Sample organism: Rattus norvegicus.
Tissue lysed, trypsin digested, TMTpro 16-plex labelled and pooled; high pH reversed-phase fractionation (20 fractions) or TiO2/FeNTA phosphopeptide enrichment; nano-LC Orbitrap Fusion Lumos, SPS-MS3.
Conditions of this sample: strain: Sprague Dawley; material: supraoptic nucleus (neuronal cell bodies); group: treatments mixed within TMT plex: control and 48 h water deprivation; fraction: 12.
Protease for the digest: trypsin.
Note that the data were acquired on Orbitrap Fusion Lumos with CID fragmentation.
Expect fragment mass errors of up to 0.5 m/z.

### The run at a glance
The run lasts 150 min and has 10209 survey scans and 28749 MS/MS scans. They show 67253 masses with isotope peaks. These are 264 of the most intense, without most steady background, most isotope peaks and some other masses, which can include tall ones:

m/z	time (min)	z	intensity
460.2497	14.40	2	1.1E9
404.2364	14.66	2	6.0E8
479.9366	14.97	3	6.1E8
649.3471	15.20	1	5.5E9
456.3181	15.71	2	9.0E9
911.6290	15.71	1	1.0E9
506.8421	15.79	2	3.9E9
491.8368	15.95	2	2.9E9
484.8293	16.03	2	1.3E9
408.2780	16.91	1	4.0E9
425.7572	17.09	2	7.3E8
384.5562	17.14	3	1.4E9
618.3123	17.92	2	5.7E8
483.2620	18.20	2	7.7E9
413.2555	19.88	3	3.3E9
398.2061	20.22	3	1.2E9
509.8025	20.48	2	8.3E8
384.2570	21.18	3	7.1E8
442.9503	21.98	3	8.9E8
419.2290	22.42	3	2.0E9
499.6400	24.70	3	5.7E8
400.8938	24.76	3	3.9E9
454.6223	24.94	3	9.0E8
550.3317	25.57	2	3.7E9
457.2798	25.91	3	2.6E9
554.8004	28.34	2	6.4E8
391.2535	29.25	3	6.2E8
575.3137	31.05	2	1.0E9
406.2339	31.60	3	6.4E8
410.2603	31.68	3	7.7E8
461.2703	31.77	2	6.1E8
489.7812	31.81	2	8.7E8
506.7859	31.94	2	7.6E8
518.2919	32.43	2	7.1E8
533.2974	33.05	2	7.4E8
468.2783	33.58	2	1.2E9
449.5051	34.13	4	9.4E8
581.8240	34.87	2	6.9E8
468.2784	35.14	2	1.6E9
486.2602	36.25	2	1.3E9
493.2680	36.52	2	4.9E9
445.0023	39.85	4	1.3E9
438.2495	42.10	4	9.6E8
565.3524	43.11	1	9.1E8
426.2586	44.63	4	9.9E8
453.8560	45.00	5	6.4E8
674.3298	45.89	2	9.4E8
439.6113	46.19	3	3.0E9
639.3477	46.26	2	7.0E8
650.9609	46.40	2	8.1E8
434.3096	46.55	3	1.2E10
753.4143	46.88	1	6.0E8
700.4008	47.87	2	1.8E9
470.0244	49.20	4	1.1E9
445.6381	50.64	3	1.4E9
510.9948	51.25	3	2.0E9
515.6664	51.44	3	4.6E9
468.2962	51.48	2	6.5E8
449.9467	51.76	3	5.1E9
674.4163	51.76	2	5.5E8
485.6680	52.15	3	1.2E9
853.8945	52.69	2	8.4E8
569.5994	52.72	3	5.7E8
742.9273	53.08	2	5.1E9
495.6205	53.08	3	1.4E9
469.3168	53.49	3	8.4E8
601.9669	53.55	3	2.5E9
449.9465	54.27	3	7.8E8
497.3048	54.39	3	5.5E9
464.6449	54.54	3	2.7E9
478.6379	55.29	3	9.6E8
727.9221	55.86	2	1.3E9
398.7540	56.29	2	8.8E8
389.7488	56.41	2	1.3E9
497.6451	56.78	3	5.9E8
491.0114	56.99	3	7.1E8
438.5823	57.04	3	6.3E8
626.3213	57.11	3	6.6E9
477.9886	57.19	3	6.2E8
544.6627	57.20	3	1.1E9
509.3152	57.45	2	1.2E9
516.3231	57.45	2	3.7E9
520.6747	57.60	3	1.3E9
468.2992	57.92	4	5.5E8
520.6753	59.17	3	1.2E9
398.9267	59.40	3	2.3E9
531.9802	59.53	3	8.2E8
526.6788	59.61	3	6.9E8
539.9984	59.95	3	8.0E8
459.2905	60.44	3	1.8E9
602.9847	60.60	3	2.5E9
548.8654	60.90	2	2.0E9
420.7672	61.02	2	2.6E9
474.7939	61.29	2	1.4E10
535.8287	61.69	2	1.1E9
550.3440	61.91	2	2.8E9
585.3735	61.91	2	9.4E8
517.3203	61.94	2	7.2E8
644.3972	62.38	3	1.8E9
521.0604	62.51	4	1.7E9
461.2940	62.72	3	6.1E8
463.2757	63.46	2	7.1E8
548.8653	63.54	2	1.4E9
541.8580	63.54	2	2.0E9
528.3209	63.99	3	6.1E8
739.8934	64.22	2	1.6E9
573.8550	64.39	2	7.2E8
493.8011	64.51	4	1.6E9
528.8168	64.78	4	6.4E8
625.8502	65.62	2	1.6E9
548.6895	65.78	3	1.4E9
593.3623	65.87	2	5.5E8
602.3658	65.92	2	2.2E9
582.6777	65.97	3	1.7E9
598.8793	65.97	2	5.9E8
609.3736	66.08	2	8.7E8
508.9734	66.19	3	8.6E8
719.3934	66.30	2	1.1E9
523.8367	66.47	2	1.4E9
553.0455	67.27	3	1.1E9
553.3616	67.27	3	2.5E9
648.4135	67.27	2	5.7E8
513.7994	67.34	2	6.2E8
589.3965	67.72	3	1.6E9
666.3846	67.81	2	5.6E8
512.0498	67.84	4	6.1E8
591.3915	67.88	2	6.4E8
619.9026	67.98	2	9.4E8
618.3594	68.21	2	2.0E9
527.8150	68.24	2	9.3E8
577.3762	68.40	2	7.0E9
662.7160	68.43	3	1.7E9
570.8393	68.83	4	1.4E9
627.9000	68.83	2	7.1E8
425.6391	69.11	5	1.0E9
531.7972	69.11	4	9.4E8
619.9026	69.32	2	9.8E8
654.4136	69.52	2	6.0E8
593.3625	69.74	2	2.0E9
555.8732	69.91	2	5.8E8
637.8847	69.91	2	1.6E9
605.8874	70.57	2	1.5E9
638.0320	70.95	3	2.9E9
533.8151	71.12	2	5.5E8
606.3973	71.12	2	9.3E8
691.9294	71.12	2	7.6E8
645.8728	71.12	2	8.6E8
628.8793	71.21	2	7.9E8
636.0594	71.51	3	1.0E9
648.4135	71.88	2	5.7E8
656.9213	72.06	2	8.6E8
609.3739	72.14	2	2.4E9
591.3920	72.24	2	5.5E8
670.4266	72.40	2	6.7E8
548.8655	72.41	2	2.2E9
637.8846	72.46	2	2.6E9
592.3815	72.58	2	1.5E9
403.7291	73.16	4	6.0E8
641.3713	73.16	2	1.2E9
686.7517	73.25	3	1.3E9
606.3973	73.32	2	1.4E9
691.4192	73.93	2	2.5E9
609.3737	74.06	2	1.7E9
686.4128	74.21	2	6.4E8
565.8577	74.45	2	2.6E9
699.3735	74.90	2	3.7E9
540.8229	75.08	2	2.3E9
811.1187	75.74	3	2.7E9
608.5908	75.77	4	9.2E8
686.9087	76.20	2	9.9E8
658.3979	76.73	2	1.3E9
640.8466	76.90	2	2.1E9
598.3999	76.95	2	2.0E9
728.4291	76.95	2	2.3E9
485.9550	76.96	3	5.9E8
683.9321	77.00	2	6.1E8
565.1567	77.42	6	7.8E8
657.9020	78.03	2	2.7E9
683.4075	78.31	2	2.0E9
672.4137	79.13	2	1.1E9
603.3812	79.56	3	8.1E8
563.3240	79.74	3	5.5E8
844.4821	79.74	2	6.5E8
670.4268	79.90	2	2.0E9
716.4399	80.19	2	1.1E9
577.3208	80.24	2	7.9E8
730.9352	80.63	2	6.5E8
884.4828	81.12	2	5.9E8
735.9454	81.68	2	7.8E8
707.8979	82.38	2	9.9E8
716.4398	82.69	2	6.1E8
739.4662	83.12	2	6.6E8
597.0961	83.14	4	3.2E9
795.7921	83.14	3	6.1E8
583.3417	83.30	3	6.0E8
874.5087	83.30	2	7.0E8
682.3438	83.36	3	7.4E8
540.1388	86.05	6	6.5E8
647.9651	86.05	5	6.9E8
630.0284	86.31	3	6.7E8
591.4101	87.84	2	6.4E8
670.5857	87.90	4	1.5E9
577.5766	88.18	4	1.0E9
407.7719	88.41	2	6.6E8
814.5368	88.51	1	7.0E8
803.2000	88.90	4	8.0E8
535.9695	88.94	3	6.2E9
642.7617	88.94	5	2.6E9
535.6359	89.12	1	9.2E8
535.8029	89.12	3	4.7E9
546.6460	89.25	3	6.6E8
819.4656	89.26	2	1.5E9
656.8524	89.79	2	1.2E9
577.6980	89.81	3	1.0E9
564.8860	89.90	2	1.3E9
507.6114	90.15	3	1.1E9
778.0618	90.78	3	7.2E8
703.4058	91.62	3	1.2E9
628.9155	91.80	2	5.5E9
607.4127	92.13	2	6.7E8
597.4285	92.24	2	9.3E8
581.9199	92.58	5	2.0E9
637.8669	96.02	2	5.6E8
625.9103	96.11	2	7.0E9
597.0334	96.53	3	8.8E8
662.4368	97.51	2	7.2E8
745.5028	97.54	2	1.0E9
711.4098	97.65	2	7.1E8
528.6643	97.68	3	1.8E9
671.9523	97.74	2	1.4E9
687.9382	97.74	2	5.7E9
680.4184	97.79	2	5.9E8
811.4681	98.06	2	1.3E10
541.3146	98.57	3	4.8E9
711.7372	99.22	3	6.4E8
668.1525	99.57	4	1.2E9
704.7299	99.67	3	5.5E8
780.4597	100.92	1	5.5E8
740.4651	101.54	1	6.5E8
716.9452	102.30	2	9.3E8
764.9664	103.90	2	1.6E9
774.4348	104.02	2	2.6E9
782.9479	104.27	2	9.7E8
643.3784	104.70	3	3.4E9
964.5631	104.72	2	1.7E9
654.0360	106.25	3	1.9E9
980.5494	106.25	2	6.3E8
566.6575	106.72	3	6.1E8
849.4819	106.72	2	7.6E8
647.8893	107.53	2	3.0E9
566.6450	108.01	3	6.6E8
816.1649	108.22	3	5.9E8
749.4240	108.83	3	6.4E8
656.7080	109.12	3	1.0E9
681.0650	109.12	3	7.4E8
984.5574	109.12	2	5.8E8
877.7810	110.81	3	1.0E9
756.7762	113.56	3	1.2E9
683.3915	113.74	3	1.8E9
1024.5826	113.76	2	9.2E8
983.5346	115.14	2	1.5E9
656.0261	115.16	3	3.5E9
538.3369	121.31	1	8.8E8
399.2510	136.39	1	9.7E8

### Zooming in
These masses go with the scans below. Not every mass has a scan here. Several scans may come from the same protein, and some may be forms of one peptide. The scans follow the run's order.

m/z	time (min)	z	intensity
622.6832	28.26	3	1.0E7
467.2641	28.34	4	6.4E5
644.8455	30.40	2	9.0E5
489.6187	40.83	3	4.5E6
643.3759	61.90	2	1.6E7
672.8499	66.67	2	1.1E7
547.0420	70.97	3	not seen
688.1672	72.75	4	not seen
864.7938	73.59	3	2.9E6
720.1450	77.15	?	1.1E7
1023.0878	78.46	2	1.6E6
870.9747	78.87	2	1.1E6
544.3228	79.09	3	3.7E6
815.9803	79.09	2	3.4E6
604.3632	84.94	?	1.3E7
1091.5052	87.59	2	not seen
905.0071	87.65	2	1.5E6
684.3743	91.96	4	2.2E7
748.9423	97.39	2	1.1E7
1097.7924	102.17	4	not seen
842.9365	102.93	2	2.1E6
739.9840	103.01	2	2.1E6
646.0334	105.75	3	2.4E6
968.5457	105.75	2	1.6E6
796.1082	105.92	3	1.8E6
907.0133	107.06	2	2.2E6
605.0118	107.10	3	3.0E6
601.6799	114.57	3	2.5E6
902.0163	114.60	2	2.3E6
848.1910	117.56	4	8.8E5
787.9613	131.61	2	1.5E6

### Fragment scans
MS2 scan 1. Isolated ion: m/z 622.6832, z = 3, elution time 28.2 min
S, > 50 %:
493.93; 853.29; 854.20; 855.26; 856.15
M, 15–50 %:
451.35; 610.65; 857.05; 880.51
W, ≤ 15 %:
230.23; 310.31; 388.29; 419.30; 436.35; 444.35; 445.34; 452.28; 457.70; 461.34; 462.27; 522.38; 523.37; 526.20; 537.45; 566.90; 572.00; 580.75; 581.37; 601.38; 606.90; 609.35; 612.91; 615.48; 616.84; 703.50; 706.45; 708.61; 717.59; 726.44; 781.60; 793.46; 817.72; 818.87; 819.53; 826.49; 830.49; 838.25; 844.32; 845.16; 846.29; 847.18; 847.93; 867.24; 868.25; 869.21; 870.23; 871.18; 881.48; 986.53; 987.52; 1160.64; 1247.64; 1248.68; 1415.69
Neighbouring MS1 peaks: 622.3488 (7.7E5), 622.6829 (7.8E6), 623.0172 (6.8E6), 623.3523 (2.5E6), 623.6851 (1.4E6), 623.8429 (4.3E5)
Assignment: [+304.2071]-RPGQQDSSSPAK[+304.2071] (almost certain, 99%)
Assignments: 451.35 y1, 522.38 y2, 310.31 y3^2+, 706.45 y4, 793.46 y5, 880.51 y6, 703.50 y11^2+, 461.34 b1, 615.48 b3, 436.35 b5^2+, 986.53 b6, 493.93 b6^2+, 537.45 b7^2+, 1160.64 b8, 580.75 b8^2+, 1247.64 b9, 1415.69 b11, 708.61 b11^2+, 601.38 y3-18, 726.44 b4-17, 616.84 parent-18^3+, 452.28 y1 iso1, 462.27 b1 iso1, 523.37 y2 iso1, 881.48 y6 iso1, 987.52 b6 iso1, 1248.68 b9 iso1

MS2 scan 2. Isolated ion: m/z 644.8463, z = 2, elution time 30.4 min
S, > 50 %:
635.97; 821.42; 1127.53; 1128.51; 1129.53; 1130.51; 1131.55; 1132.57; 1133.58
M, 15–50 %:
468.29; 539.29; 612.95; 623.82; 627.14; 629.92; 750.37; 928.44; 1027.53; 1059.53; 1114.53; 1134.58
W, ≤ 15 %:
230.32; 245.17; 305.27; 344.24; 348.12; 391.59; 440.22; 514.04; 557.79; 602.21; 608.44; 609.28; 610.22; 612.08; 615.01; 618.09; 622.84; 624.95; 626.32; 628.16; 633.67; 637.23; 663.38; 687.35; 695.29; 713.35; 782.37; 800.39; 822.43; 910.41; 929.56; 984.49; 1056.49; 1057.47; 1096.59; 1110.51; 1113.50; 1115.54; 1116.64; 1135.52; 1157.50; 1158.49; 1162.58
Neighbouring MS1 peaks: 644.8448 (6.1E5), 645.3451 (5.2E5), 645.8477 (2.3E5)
Assignment: [+304.2071]-YASSSQVSR (almost certain, 99%)
Assignments: 663.38 y6, 750.37 y7, 821.42 y8, 468.29 b1, 539.29 b2, 626.32 b3, 713.35 b4, 800.39 b5, 928.44 b6, 1027.53 b7, 1114.53 b8, 344.24 y3-17, 608.44 b3-18, 695.29 b4-18, 782.37 b5-18, 910.41 b6-18, 1096.59 b8-18, 440.22 a1, 635.97 parent-18^2+, 822.43 y8 iso1, 929.56 b6 iso1, 1115.54 b8 iso1

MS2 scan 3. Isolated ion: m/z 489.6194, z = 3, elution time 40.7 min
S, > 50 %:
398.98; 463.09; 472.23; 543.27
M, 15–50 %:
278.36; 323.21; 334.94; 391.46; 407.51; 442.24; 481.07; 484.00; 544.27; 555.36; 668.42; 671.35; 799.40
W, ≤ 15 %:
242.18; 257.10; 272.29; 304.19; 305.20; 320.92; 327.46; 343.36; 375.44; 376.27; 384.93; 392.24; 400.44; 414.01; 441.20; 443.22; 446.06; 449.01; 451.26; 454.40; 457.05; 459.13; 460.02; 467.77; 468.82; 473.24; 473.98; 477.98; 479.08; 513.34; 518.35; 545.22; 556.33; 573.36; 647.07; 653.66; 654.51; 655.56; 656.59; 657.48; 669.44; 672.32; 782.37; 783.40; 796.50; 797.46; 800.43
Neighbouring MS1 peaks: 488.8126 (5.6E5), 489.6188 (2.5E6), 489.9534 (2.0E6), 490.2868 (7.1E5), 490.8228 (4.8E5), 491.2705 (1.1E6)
Assignment: [+304.2071]-HLLQQPAAER (almost certain, 99%)
Assignments: 304.19 y2, 543.27 y5, 272.29 y5^2+, 671.35 y6, 799.40 y7, 400.44 y7^2+, 513.34 y9^2+, 442.24 b1, 555.36 b2, 278.36 b2^2+, 668.42 b3, 334.94 b3^2+, 796.50 b4, 398.98 b4^2+, 463.09 b5^2+, 443.22 b1 iso1, 544.27 y5 iso1, 556.33 b2 iso1, 669.44 b3 iso1, 672.32 y6 iso1

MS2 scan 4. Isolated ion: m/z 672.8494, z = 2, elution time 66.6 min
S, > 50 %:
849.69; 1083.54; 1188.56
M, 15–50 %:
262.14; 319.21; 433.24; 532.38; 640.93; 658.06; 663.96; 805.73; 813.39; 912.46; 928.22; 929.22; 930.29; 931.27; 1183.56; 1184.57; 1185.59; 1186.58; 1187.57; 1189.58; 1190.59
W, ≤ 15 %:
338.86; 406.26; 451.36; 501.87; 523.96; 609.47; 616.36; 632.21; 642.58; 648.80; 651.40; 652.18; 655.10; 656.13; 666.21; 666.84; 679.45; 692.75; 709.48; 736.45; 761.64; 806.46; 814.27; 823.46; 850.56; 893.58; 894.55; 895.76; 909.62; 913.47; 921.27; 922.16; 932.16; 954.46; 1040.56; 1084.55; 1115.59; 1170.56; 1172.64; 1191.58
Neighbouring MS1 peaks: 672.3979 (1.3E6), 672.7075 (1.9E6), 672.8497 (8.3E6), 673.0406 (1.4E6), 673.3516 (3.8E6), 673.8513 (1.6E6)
Assignment: [+304.2071]-QVFGSMESR (almost certain, 99%)
Assignments: 262.14 y2, 666.21 y6, 813.39 y7, 912.46 y8, 433.24 b1, 532.38 b2, 679.45 b3, 736.45 b4, 823.46 b5, 954.46 b6, 1083.54 b7, 1170.56 b8, 894.55 y8-18, 806.46 b5-17, 651.40 a3, 663.96 parent-18^2+, 814.27 y7 iso1, 913.47 y8 iso1, 1084.55 b7 iso1

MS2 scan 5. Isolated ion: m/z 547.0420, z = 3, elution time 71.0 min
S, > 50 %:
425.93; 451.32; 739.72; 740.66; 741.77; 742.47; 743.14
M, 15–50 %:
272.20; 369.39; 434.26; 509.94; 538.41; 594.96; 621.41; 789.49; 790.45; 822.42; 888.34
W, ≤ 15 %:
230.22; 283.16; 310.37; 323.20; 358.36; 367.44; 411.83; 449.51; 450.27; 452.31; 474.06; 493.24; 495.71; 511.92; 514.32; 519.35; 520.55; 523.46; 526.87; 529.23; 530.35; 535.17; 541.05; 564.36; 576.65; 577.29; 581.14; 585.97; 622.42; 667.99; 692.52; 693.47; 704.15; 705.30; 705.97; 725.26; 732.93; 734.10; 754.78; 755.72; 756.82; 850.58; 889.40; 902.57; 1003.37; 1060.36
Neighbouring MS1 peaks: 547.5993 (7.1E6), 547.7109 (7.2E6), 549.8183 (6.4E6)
Assignment: [+304.2071]-K[+304.2071]LPAGIK[+304.2071] (almost certain, 99%)
Assignments: 451.32 y1, 564.36 y2, 621.41 y3, 692.52 y4, 789.49 y5, 902.57 y6, 369.39 b1^2+, 850.58 b2, 425.93 b2^2+, 509.94 b4^2+, 538.41 b5^2+, 594.96 b6^2+, 434.26 y1-17, 585.97 b6-18^2+, 822.42 a2, 541.05 parent-18^3+, 452.31 y1 iso1, 622.42 y3 iso1, 790.45 y5 iso1

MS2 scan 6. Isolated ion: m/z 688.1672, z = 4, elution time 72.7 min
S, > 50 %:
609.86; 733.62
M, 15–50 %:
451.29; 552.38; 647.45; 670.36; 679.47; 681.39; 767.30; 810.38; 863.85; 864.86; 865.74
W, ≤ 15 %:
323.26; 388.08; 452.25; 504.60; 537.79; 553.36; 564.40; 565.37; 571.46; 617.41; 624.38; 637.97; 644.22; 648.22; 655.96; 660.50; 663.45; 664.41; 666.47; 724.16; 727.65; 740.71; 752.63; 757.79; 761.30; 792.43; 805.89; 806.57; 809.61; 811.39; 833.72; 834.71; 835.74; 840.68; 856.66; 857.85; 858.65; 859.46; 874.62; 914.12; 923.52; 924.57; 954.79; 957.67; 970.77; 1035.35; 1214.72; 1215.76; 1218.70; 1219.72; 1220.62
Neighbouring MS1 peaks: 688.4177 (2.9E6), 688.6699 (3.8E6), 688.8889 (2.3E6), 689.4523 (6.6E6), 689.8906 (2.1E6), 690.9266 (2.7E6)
Assignment: [+304.2071]-K[+304.2071]K[+304.2071]GPSTVTDLEETK[+304.2071] (almost certain, 99%)
Assignments: 451.29 y1, 552.38 y2, 681.39 y3, 810.38 y4, 923.52 y5, 670.36 y9^2+, 537.79 b7^3+, 856.66 b8^2+, 571.46 b8^3+, 914.12 b9^2+, 609.86 b9^3+, 970.77 b10^2+, 647.45 b10^3+, 1035.35 b11^2+, 733.62 b12^3+, 767.30 b13^3+, 663.45 y3-18, 792.43 y4-18, 452.25 y1 iso1, 553.36 y2 iso1, 811.39 y4 iso1, 924.57 y5 iso1

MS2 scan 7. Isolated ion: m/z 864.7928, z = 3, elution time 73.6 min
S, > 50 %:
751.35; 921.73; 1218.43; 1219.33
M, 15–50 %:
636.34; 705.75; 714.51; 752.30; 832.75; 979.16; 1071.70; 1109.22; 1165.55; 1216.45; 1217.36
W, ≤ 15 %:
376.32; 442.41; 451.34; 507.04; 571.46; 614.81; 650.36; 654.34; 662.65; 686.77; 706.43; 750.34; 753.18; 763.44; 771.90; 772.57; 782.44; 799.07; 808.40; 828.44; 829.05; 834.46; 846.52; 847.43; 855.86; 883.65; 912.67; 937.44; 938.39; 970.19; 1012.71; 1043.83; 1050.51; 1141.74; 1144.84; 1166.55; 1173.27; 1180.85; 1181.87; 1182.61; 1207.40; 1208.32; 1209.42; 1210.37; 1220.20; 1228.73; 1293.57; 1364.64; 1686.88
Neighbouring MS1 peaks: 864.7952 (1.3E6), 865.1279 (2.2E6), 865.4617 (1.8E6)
Assignment: [+304.2071]-AMEN[+0.9840]GEIDQASEEK[+304.2071]K[+304.2071] (almost certain, 98%)
Assignments: 451.34 y1, 883.65 y2, 442.41 y2^2+, 1012.71 y3, 507.04 y3^2+, 1141.74 y4, 571.46 y4^2+, 1228.73 y5, 650.36 y6^2+, 714.51 y7^2+, 771.90 y8^2+, 828.44 y9^2+, 921.73 y11^2+, 979.16 y12^2+, 1043.83 y13^2+, 1109.22 y14^2+, 376.32 b1, 636.34 b3, 751.35 b4, 808.40 b5, 937.44 b6, 1050.51 b7, 1165.55 b8, 1293.57 b9, 1364.64 b10, 1071.70 b14^2+, 912.67 y11-18^2+, 970.19 y12-18^2+, 846.52 b13-18^2+, 705.75 y7-18^2+ or y7-17^2+, 752.30 b4 iso1, 938.39 b6 iso1, 1166.55 b8 iso1

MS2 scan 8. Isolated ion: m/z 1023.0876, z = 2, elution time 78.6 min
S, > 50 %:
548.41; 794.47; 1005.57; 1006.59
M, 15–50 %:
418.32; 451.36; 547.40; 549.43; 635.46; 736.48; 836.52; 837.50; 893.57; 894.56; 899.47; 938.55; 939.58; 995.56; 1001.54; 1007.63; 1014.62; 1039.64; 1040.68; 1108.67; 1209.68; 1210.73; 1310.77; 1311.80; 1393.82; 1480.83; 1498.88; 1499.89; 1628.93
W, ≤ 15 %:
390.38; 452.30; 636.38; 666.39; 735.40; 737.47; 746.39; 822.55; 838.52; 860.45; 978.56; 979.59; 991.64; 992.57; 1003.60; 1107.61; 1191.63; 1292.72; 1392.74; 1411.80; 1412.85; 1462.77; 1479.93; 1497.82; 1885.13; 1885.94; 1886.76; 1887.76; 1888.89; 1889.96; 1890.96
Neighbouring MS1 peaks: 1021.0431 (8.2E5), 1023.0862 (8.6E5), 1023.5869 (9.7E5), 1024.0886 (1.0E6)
Assignment: [+304.2071]-IESTTGITTTTSPK[+304.2071] (almost certain, 99%)
Assignments: 451.36 y1, 548.41 y2, 635.46 y3, 736.48 y4, 837.50 y5, 938.55 y6, 1039.64 y7, 1209.68 y9, 1310.77 y10, 1411.80 y11, 1498.88 y12, 418.32 b1, 547.40 b2, 735.40 b4, 836.52 b5, 893.57 b6, 1006.59 b7, 1107.61 b8, 1497.82 b12, 1392.74 b11-18, 390.38 a1, 978.56 a7, 1191.63 y9-18 or b9-17, 1292.72 y10-18 or b10-17, 549.43 y2 iso1, 636.38 y3 iso1, 737.47 y4 iso1, 838.52 y5 iso1, 894.56 b6 iso1, 1007.63 b7 iso1, 1311.80 y10 iso1, 1412.85 y11 iso1, 1499.89 y12 iso1

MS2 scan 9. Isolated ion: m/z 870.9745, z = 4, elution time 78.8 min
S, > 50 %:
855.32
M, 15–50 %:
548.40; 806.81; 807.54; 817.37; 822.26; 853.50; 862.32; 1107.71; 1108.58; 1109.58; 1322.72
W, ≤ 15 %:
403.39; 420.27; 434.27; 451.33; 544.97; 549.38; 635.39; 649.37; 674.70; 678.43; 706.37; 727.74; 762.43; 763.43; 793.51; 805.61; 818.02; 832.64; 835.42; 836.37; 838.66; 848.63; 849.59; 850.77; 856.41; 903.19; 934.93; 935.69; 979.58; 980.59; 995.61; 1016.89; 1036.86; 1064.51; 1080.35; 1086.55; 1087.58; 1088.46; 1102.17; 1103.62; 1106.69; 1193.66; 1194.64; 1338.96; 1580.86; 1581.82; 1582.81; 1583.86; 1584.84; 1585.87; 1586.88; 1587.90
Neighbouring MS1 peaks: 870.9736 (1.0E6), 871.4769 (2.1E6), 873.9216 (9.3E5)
Assignment: [+304.2071]-DTAGDASESALLK[+304.2071]C[+57.0215]IELSC[+57.0215]GSVRK[+304.2071] as its M+1 isotope (highly likely, 85%); or other (less likely, 15%)
Assignments: 451.33 y1, 706.37 y3, 793.51 y4, 850.77 y5, 853.50 y17^3+, 420.27 b1, 649.37 b4, 835.42 b6, 434.27 y1-17, 832.64 y5-18, 1193.66 y8-17, 817.37 b6-18, 1322.72 b11 or y9-17, 1194.64 y8-17 iso1

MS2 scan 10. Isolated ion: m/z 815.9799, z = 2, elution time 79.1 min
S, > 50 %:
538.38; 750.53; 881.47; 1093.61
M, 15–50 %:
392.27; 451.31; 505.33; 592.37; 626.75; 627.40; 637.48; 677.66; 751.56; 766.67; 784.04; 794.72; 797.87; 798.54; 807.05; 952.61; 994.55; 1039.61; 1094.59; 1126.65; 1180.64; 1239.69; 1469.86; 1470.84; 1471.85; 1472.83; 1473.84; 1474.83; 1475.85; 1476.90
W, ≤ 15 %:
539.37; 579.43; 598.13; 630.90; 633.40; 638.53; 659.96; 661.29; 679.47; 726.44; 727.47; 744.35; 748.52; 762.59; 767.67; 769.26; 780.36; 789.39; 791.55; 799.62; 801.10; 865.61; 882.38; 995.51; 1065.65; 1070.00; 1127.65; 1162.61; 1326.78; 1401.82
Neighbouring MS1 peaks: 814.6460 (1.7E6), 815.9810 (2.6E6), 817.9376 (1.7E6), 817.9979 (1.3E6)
Assignment: [+304.2071]-SISSSDLVSK[+304.2071] (almost certain, 99%)
Assignments: 451.31 y1, 538.38 y2, 637.48 y3, 750.53 y4, 865.61 y5, 952.61 y6, 1039.61 y7, 1126.65 y8, 1239.69 y9, 392.27 b1, 505.33 b2, 592.37 b3, 679.47 b4, 881.47 b6, 994.55 b7, 1093.61 b8, 1180.64 b9, 661.29 b4-18, 748.52 b5-18, 1162.61 b9-18, 1065.65 a8, 807.05 parent-18^2+, 539.37 y2 iso1, 638.53 y3 iso1, 751.56 y4 iso1, 882.38 b6 iso1, 995.51 b7 iso1, 1094.59 b8 iso1, 1127.65 y8 iso1

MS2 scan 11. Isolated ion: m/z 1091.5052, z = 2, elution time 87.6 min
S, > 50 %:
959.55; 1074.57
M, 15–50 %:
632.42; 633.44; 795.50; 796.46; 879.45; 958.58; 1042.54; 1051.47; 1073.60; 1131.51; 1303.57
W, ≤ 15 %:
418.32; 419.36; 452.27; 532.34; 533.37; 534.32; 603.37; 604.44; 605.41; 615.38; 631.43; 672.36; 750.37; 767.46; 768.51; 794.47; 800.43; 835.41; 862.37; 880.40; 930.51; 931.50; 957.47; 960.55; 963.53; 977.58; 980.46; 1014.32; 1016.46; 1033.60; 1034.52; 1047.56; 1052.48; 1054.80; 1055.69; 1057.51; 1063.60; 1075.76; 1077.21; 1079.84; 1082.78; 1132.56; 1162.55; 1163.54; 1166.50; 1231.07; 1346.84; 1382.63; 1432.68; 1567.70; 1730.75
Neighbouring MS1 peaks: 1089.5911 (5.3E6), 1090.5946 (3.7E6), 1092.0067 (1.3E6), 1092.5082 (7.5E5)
Assignment: [+304.2071]-FYGQSEDGDEFNNSIR (almost certain, 99%)
Assignments: 603.37 y5, 750.37 y6, 879.45 y7, 1051.47 y9, 1166.50 y10, 1382.63 y12, 1567.70 y14, 1730.75 y15, 452.27 b1, 615.38 b2, 672.36 b3, 800.43 b4, 1016.46 b6, 1131.51 b7, 1303.57 b9, 1432.68 b10, 862.37 y7-17, 1033.60 y9-18, 880.40 y7 iso1, 1052.48 y9 iso1, 1132.56 b7 iso1

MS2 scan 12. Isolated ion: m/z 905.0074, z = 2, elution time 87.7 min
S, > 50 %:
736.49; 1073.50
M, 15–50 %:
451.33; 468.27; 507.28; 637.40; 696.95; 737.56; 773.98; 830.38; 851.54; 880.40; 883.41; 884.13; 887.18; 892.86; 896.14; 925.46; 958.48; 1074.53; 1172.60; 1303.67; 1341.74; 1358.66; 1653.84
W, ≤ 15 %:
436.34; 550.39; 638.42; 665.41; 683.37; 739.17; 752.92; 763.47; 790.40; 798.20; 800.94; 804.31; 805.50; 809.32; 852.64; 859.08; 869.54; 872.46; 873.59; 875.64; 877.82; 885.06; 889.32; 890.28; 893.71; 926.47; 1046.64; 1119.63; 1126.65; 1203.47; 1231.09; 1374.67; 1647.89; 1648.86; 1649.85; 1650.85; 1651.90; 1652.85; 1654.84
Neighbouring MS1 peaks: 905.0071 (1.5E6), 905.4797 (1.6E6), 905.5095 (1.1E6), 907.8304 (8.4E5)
Assignment: [+304.2071]-YGGTFQN[+0.9840]VSVK[+304.2071] (almost certain, 99%)
Assignments: 451.33 y1, 550.39 y2, 637.40 y3, 736.49 y4, 851.54 y5, 1126.65 y7, 1341.74 y10, 468.27 b1, 683.37 b4, 830.38 b5, 958.48 b6, 1073.50 b7, 1172.60 b8, 1358.66 b10, 507.28 b2-18, 665.41 b4-18, 896.14 parent-18^2+, 638.42 y3 iso1, 737.56 y4 iso1, 852.64 y5 iso1, 1074.53 b7 iso1

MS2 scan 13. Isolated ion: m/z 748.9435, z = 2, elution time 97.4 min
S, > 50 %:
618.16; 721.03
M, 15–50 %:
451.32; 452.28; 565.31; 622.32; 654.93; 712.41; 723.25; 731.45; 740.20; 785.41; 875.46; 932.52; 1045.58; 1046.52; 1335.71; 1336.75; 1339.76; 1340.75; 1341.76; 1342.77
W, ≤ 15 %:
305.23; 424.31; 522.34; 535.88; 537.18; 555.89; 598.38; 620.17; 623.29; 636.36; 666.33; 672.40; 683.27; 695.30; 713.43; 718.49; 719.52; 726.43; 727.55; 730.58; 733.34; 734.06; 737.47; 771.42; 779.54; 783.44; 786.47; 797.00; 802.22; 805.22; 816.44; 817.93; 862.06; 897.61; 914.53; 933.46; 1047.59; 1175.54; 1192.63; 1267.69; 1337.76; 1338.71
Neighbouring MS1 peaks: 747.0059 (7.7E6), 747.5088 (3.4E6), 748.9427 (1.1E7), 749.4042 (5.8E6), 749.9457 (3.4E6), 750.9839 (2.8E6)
Assignment: [+304.2071]-FIFYGNK[+304.2071] (almost certain, 99%)
Assignments: 451.32 y1, 622.32 y3, 785.41 y4, 932.52 y5, 1045.58 y6, 452.28 b1, 712.41 b3, 875.46 b4, 914.53 b5-18, 424.31 a1, 565.31 y2 or b2, 740.20 parent-18^2+, 623.29 y3 iso1, 713.43 b3 iso1, 786.47 y4 iso1, 933.46 y5 iso1

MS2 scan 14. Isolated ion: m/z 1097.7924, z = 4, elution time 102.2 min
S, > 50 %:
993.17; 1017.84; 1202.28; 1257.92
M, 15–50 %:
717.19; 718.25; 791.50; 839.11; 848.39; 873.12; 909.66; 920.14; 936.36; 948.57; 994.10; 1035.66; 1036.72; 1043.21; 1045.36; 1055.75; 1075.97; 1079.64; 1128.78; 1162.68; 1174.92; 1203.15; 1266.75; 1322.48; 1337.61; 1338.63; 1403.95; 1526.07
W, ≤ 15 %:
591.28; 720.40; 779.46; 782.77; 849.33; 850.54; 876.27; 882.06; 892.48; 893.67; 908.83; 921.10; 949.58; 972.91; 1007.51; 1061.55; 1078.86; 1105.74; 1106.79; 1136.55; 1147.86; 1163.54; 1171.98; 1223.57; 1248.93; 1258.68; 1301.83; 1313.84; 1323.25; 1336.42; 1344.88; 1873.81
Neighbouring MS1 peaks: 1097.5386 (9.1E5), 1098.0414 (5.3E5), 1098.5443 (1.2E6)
Assignment: [+304.2071]-SEEELDESNPFYEPK[+304.2071]PTSPNNLVNTVQEGETER as its M+1 isotope (almost certain, 98%)
Assignments: 591.28 y5, 720.40 y6, 848.39 y7, 1162.68 y10, 993.17 y18^2+, 1257.92 y20^2+, 839.11 y20^3+, 1322.48 y21^2+, 882.06 y21^3+, 1403.95 y22^2+, 1526.07 y24^2+, 1017.84 y24^3+, 1055.75 y25^3+, 779.46 b4, 892.48 b5, 1007.51 b6, 1136.55 b7, 1223.57 b8, 1337.61 b9, 1873.81 b13, 1202.28 b15^2+, 1344.88 b18^2+, 849.33 y7 iso1, 893.67 b5 iso1, 1163.54 y10 iso1, 1338.63 b9 iso1

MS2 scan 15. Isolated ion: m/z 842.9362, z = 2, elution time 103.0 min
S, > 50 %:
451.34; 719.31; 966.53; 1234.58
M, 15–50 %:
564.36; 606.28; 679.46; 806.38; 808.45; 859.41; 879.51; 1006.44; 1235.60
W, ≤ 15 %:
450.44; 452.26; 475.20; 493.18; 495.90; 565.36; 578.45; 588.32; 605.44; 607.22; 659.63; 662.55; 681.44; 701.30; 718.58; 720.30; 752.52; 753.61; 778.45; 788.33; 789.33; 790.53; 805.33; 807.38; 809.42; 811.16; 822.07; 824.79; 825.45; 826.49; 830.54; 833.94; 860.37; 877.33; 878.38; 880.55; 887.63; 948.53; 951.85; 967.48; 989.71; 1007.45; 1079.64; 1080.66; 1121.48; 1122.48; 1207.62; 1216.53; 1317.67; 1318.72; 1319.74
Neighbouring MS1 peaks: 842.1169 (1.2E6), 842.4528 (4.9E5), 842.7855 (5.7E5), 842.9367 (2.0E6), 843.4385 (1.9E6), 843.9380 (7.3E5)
Assignment: [+42.0106]-SM[+15.9949]TDLLSAEDIK[+304.2071] (almost certain, 99%)
Assignments: 451.34 y1, 564.36 y2, 679.46 y3, 808.45 y4, 879.51 y5, 966.53 y6, 1079.64 y7, 493.18 b4, 606.28 b5, 719.31 b6, 806.38 b7, 877.33 b8, 1006.44 b9, 1121.48 b10, 1234.58 b11, 790.53 y4-18, 948.53 y6-18, 475.20 b4-18, 588.32 b5-18, 701.30 b6-18, 788.33 b7-18, 859.41 b8-18, 1216.53 b11-18, 833.94 parent-18^2+, 452.26 y1 iso1, 565.36 y2 iso1, 607.22 b5 iso1, 720.30 b6 iso1, 789.33 b7-18 iso1, 807.38 b7 iso1, 809.42 y4 iso1, 860.37 b8-18 iso1, 878.38 b8 iso1, 880.55 y5 iso1, 967.48 y6 iso1, 1007.45 b9 iso1, 1080.66 y7 iso1, 1122.48 b10 iso1, 1235.60 b11 iso1

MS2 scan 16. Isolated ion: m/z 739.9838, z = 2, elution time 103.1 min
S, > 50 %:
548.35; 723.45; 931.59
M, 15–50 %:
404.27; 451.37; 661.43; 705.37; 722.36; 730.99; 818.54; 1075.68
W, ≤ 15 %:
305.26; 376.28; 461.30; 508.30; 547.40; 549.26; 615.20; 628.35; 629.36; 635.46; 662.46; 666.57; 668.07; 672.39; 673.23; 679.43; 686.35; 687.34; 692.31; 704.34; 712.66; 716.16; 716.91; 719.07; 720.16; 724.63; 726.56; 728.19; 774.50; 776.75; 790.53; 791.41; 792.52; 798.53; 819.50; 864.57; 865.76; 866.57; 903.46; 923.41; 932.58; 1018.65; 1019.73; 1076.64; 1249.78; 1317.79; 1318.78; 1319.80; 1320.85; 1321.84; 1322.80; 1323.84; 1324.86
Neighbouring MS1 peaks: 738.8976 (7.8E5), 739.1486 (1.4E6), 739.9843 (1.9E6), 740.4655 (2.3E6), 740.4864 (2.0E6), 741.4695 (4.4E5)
Assignment: [+304.2071]-VGPFIIPK[+304.2071] (almost certain, 99%)
Assignments: 451.37 y1, 548.35 y2, 661.43 y3, 774.50 y4, 1018.65 y6, 1075.68 y7, 404.27 b1, 461.30 b2, 705.37 b4, 818.54 b5, 931.59 b6, 376.28 a1, 790.53 a5, 730.99 parent-18^2+, 549.26 y2 iso1, 662.46 y3 iso1, 819.50 b5 iso1, 932.58 b6 iso1, 1019.73 y6 iso1, 1076.64 y7 iso1

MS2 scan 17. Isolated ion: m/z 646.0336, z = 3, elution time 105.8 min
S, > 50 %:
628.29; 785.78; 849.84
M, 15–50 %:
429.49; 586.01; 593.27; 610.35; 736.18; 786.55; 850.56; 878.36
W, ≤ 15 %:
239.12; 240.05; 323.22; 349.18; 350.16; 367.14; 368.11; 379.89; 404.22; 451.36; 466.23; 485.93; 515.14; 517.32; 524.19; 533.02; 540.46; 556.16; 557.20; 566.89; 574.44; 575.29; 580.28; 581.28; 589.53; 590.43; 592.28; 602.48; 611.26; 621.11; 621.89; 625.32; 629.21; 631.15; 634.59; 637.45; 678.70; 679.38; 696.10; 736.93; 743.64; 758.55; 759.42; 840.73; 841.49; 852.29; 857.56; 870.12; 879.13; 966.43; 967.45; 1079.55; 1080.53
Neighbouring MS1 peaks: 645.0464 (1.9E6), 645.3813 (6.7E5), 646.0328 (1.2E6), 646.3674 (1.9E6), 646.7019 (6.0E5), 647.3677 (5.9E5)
Assignment: [+304.2071]-VIQIVINRDDVQGY (almost certain, 99%)
Assignments: 239.12 y2, 367.14 y3, 466.23 y4, 581.28 y5, 852.29 y7, 966.43 y8, 1079.55 y9, 540.46 y9^2+, 404.22 b1, 517.32 b2, 323.22 b3^2+, 758.55 b4, 857.56 b5, 429.49 b5^2+, 621.11 b8^2+, 736.18 b10^2+, 785.78 b11^2+, 849.84 b12^2+, 878.36 b13^2+, 349.18 y3-18, 637.45 y11-18^2+, 628.29 b3-17, 368.11 y3 iso1, 629.21 b3-17 iso1, 759.42 b4 iso1

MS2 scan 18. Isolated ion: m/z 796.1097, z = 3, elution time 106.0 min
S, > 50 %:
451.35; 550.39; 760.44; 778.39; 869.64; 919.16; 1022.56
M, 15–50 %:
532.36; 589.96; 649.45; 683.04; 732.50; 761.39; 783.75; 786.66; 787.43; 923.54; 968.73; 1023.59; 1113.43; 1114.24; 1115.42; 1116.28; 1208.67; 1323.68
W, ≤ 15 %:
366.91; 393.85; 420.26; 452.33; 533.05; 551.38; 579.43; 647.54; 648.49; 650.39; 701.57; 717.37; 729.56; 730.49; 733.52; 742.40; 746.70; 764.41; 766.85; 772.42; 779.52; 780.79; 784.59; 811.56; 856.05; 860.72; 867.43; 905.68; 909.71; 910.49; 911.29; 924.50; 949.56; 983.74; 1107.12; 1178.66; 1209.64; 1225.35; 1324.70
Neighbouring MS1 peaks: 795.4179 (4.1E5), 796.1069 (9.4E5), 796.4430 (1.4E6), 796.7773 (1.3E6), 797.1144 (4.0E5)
Assignment: [+304.2071]-DNLLYVWN[+0.9840]NYHVVK[+304.2071] (highly likely, 85%); or [+304.2071]-DNLLYVWNN[+0.9840]YHVVK[+304.2071] (less likely, 10%)
These differ only in where the modification sits.
Assignments for the first candidate: 451.35 y1, 550.39 y2, 649.45 y3, 786.66 y4, 949.56 y5, 1178.66 y7, 589.96 y7^2+, 683.04 y8^2+, 732.50 y9^2+, 420.26 b1, 760.44 b4, 923.54 b5, 1022.56 b6, 1208.67 b7, 1323.68 b8, 869.64 b11^2+, 919.16 b12^2+, 968.73 b13^2+, 742.40 b4-18, 393.85 y4^2+ or y7^3+, 532.36 y2-18 or y6^2+, 452.33 y1 iso1, 551.38 y2 iso1, 650.39 y3 iso1, 761.39 b4 iso1, 924.50 b5 iso1, 1023.59 b6 iso1, 1209.64 b7 iso1, 1324.70 b8 iso1

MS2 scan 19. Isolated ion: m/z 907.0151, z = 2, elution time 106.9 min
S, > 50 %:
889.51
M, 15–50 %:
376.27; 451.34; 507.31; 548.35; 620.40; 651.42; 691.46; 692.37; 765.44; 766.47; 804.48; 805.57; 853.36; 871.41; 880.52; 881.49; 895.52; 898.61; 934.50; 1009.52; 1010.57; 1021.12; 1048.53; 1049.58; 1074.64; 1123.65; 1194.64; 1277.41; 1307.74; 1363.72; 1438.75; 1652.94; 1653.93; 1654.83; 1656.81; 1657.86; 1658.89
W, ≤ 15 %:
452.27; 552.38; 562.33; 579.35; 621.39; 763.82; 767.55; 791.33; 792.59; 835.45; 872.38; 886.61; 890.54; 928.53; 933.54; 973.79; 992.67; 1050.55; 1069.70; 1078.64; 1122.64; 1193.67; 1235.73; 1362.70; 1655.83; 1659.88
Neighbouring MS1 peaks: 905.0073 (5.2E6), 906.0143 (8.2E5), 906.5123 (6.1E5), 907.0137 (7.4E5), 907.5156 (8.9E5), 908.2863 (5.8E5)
Assignment: [+304.2071]-AMLAIEDWQK[+304.2071] (almost certain, 99%)
Assignments: 451.34 y1, 579.35 y2, 765.44 y3, 880.52 y4, 1009.52 y5, 1122.64 y6, 1193.67 y7, 376.27 b1, 507.31 b2, 620.40 b3, 691.46 b4, 804.48 b5, 933.54 b6, 1048.53 b7, 1362.70 b9, 452.27 y1 iso1, 621.39 b3 iso1

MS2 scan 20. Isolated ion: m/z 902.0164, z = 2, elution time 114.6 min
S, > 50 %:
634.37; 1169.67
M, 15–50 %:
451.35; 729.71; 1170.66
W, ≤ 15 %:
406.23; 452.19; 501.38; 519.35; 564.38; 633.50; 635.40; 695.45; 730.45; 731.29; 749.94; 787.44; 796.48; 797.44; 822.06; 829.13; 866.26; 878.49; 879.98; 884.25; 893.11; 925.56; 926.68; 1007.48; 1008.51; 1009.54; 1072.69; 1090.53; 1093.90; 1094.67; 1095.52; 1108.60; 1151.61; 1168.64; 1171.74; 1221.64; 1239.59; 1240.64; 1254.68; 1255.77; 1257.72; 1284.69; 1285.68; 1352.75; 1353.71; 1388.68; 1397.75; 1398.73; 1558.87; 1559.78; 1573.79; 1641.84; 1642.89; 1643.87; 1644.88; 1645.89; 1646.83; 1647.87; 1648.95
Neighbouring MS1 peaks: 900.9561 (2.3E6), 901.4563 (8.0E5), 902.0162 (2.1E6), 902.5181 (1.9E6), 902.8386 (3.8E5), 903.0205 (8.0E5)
Assignment: [+304.2071]-TLDPFETMLK[+304.2071] (almost certain, 99%)
Assignments: 451.35 y1, 564.38 y2, 695.45 y3, 796.48 y4, 925.56 y5, 1072.69 y6, 1169.67 y7, 1284.69 y8, 1397.75 y9, 406.23 b1, 519.35 b2, 634.37 b3, 878.49 b5, 1007.48 b6, 1108.60 b7, 1239.59 b8, 1352.75 b9, 1151.61 y7-18, 501.38 b2-18, 1090.53 b7-18, 1221.64 b8-18, 893.11 parent-18^2+, 452.19 y1 iso1, 635.40 b3 iso1, 797.44 y4 iso1, 926.68 y5 iso1, 1008.51 b6 iso1, 1170.66 y7 iso1, 1240.64 b8 iso1, 1285.68 y8 iso1, 1353.71 b9 iso1, 1398.73 y9 iso1

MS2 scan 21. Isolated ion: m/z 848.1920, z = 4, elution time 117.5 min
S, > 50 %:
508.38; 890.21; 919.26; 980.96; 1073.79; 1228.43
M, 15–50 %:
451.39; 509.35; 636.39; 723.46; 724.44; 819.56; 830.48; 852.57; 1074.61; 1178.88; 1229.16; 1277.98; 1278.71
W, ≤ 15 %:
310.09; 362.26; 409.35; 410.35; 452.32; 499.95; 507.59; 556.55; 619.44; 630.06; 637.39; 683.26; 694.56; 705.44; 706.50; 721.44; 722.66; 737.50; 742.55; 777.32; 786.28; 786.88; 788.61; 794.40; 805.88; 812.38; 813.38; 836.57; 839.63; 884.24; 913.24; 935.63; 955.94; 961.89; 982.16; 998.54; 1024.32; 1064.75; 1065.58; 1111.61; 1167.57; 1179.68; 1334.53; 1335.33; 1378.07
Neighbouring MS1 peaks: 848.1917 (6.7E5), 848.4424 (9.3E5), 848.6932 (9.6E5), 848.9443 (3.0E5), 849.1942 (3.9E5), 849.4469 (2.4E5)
Assignment: [+304.2071]-STVEYNIFEGMEC[+57.0215]HGSPLVVISQGK[+304.2071] (almost certain, 99%)
Assignments: 451.39 y1, 508.38 y2, 636.39 y3, 723.46 y4, 362.26 y4^2+, 836.57 y5, 935.63 y6, 721.44 b4, 998.54 b6, 1111.61 b7, 556.55 b7^2+, 694.56 b9^2+, 1073.79 b16^2+, 1178.88 b18^2+, 1228.43 b19^2+, 1277.98 b20^2+, 1334.53 b21^2+, 619.44 y3-17, 706.50 y4-17, 819.56 y5-17, 1064.75 b16-18^2+, 452.32 y1 iso1, 509.35 y2 iso1, 637.39 y3 iso1, 724.44 y4 iso1

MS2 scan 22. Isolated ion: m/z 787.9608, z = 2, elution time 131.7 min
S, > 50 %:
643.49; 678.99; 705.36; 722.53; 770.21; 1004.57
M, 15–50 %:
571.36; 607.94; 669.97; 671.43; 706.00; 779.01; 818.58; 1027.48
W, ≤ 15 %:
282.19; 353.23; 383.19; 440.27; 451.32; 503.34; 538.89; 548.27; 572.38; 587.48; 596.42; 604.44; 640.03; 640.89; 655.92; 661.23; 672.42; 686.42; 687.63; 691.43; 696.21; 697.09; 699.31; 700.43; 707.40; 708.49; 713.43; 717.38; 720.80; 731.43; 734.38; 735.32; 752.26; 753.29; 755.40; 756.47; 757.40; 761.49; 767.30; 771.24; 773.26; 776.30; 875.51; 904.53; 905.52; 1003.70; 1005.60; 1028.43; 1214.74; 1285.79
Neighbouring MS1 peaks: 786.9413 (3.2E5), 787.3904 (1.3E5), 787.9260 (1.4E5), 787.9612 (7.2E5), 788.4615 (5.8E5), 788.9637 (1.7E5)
Assignment: [+304.2071]-GPLVFGEPIAASL (almost certain, 99%)
Assignments: 571.36 y6, 757.40 y8, 904.53 y9, 1003.70 y10, 572.38 b3, 671.43 b4, 818.58 b5, 875.51 b6, 1004.57 b7, 1214.74 b9, 1285.79 b10, 643.49 a4, 779.01 parent-18^2+, 672.42 b4 iso1, 905.52 y9 iso1, 1005.60 b7 iso1

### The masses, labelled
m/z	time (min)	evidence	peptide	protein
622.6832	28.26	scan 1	[+304.2071]-RPGQQDSSSPAK[+304.2071]	Wnk2
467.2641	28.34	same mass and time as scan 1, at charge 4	[+304.2071]-RPGQQDSSSPAK[+304.2071]	Wnk2
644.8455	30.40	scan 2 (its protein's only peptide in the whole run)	[+304.2071]-YASSSQVSR	Pcnx4 (rests on one peptide)
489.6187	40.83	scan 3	[+304.2071]-HLLQQPAAER	Adgrl3
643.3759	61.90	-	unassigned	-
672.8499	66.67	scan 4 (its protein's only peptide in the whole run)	[+304.2071]-QVFGSMESR	Pnma2 (rests on one peptide)
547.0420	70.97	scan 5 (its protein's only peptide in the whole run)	[+304.2071]-K[+304.2071]LPAGIK[+304.2071]	Abca5 (rests on one peptide)
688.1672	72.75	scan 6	[+304.2071]-K[+304.2071]K[+304.2071]GPSTVTDLEETK[+304.2071]	Ap2a2
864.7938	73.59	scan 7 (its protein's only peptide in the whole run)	[+304.2071]-AMEN[+0.9840]GEIDQASEEK[+304.2071]K[+304.2071]	Osbpl1a (rests on one peptide)
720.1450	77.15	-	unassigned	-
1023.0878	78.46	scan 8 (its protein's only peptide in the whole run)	[+304.2071]-IESTTGITTTTSPK[+304.2071]	Rb1cc1 (rests on one peptide)
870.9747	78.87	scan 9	[+304.2071]-DTAGDASESALLK[+304.2071]C[+57.0215]IELSC[+57.0215]GSVRK[+304.2071] as its M+1 isotope	-
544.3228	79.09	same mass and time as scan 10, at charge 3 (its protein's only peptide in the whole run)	[+304.2071]-SISSSDLVSK[+304.2071]	Vps4b (rests on one peptide)
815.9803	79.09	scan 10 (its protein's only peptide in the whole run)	[+304.2071]-SISSSDLVSK[+304.2071]	Vps4b (rests on one peptide)
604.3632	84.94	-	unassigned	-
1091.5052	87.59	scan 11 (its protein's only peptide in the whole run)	[+304.2071]-FYGQSEDGDEFNNSIR	Dock5 (rests on one peptide)
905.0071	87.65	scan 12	[+304.2071]-YGGTFQN[+0.9840]VSVK[+304.2071]	Ap2a2
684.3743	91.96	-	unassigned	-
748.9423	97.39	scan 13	[+304.2071]-FIFYGNK[+304.2071]	Ap2a2
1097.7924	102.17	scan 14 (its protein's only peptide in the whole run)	[+304.2071]-SEEELDESNPFYEPK[+304.2071]PTSPNNLVNTVQEGETER as its M+1 isotope	Ehbp1 (rests on one peptide)
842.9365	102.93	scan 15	[+42.0106]-SM[+15.9949]TDLLSAEDIK[+304.2071]	Pvalb
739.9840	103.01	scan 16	[+304.2071]-VGPFIIPK[+304.2071]	Cyp20a1
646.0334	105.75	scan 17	[+304.2071]-VIQIVINRDDVQGY	Ap2a2
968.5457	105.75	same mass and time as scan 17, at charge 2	[+304.2071]-VIQIVINRDDVQGY	Ap2a2
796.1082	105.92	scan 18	[+304.2071]-DNLLYVWN[+0.9840]NYHVVK[+304.2071] (site uncertain)	Adgrl3
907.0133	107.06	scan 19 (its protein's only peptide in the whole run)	[+304.2071]-AMLAIEDWQK[+304.2071]	Ehbp1 (rests on one peptide)
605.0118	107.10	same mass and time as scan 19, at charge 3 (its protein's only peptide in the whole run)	[+304.2071]-AMLAIEDWQK[+304.2071]	Ehbp1 (rests on one peptide)
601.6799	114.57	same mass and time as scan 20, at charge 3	[+304.2071]-TLDPFETMLK[+304.2071]	Cyp20a1
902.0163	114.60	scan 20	[+304.2071]-TLDPFETMLK[+304.2071]	Cyp20a1
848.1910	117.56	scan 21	[+304.2071]-STVEYNIFEGMEC[+57.0215]HGSPLVVISQGK[+304.2071]	Crmp1
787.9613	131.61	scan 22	[+304.2071]-GPLVFGEPIAASL	Crmp1

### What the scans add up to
- Scans 3 and 18: 2 peptides of Adhesion G protein-coupled receptor L3 (Adgrl3, Q9Z173). These scans cover residues 48-57 and 441-454 of its 1550 residues.
- Scans 6, 12, 13 and 17: 4 peptides of AP-2 complex subunit alpha-2 (Ap2a2, P18484). These scans cover residues 464-477, 618-631, 738-744 and 807-817 of its 938 residues.
- Scans 14 and 19: 2 peptides of EH domain binding protein 1 (Ehbp1, F1LVX2). These scans cover residues 361-393 and 1154-1163 of its 1227 residues.
- Scans 16 and 20: 2 peptides of Cytochrome P450 20A1 (Cyp20a1, Q6P7D4). These scans cover residues 96-105 and 353-360 of its 462 residues.
- Scans 21 and 22: 2 peptides of Dihydropyrimidinase-related protein 1 (Crmp1, Q62950). These scans cover residues 271-283 and 427-451 of its 572 residues.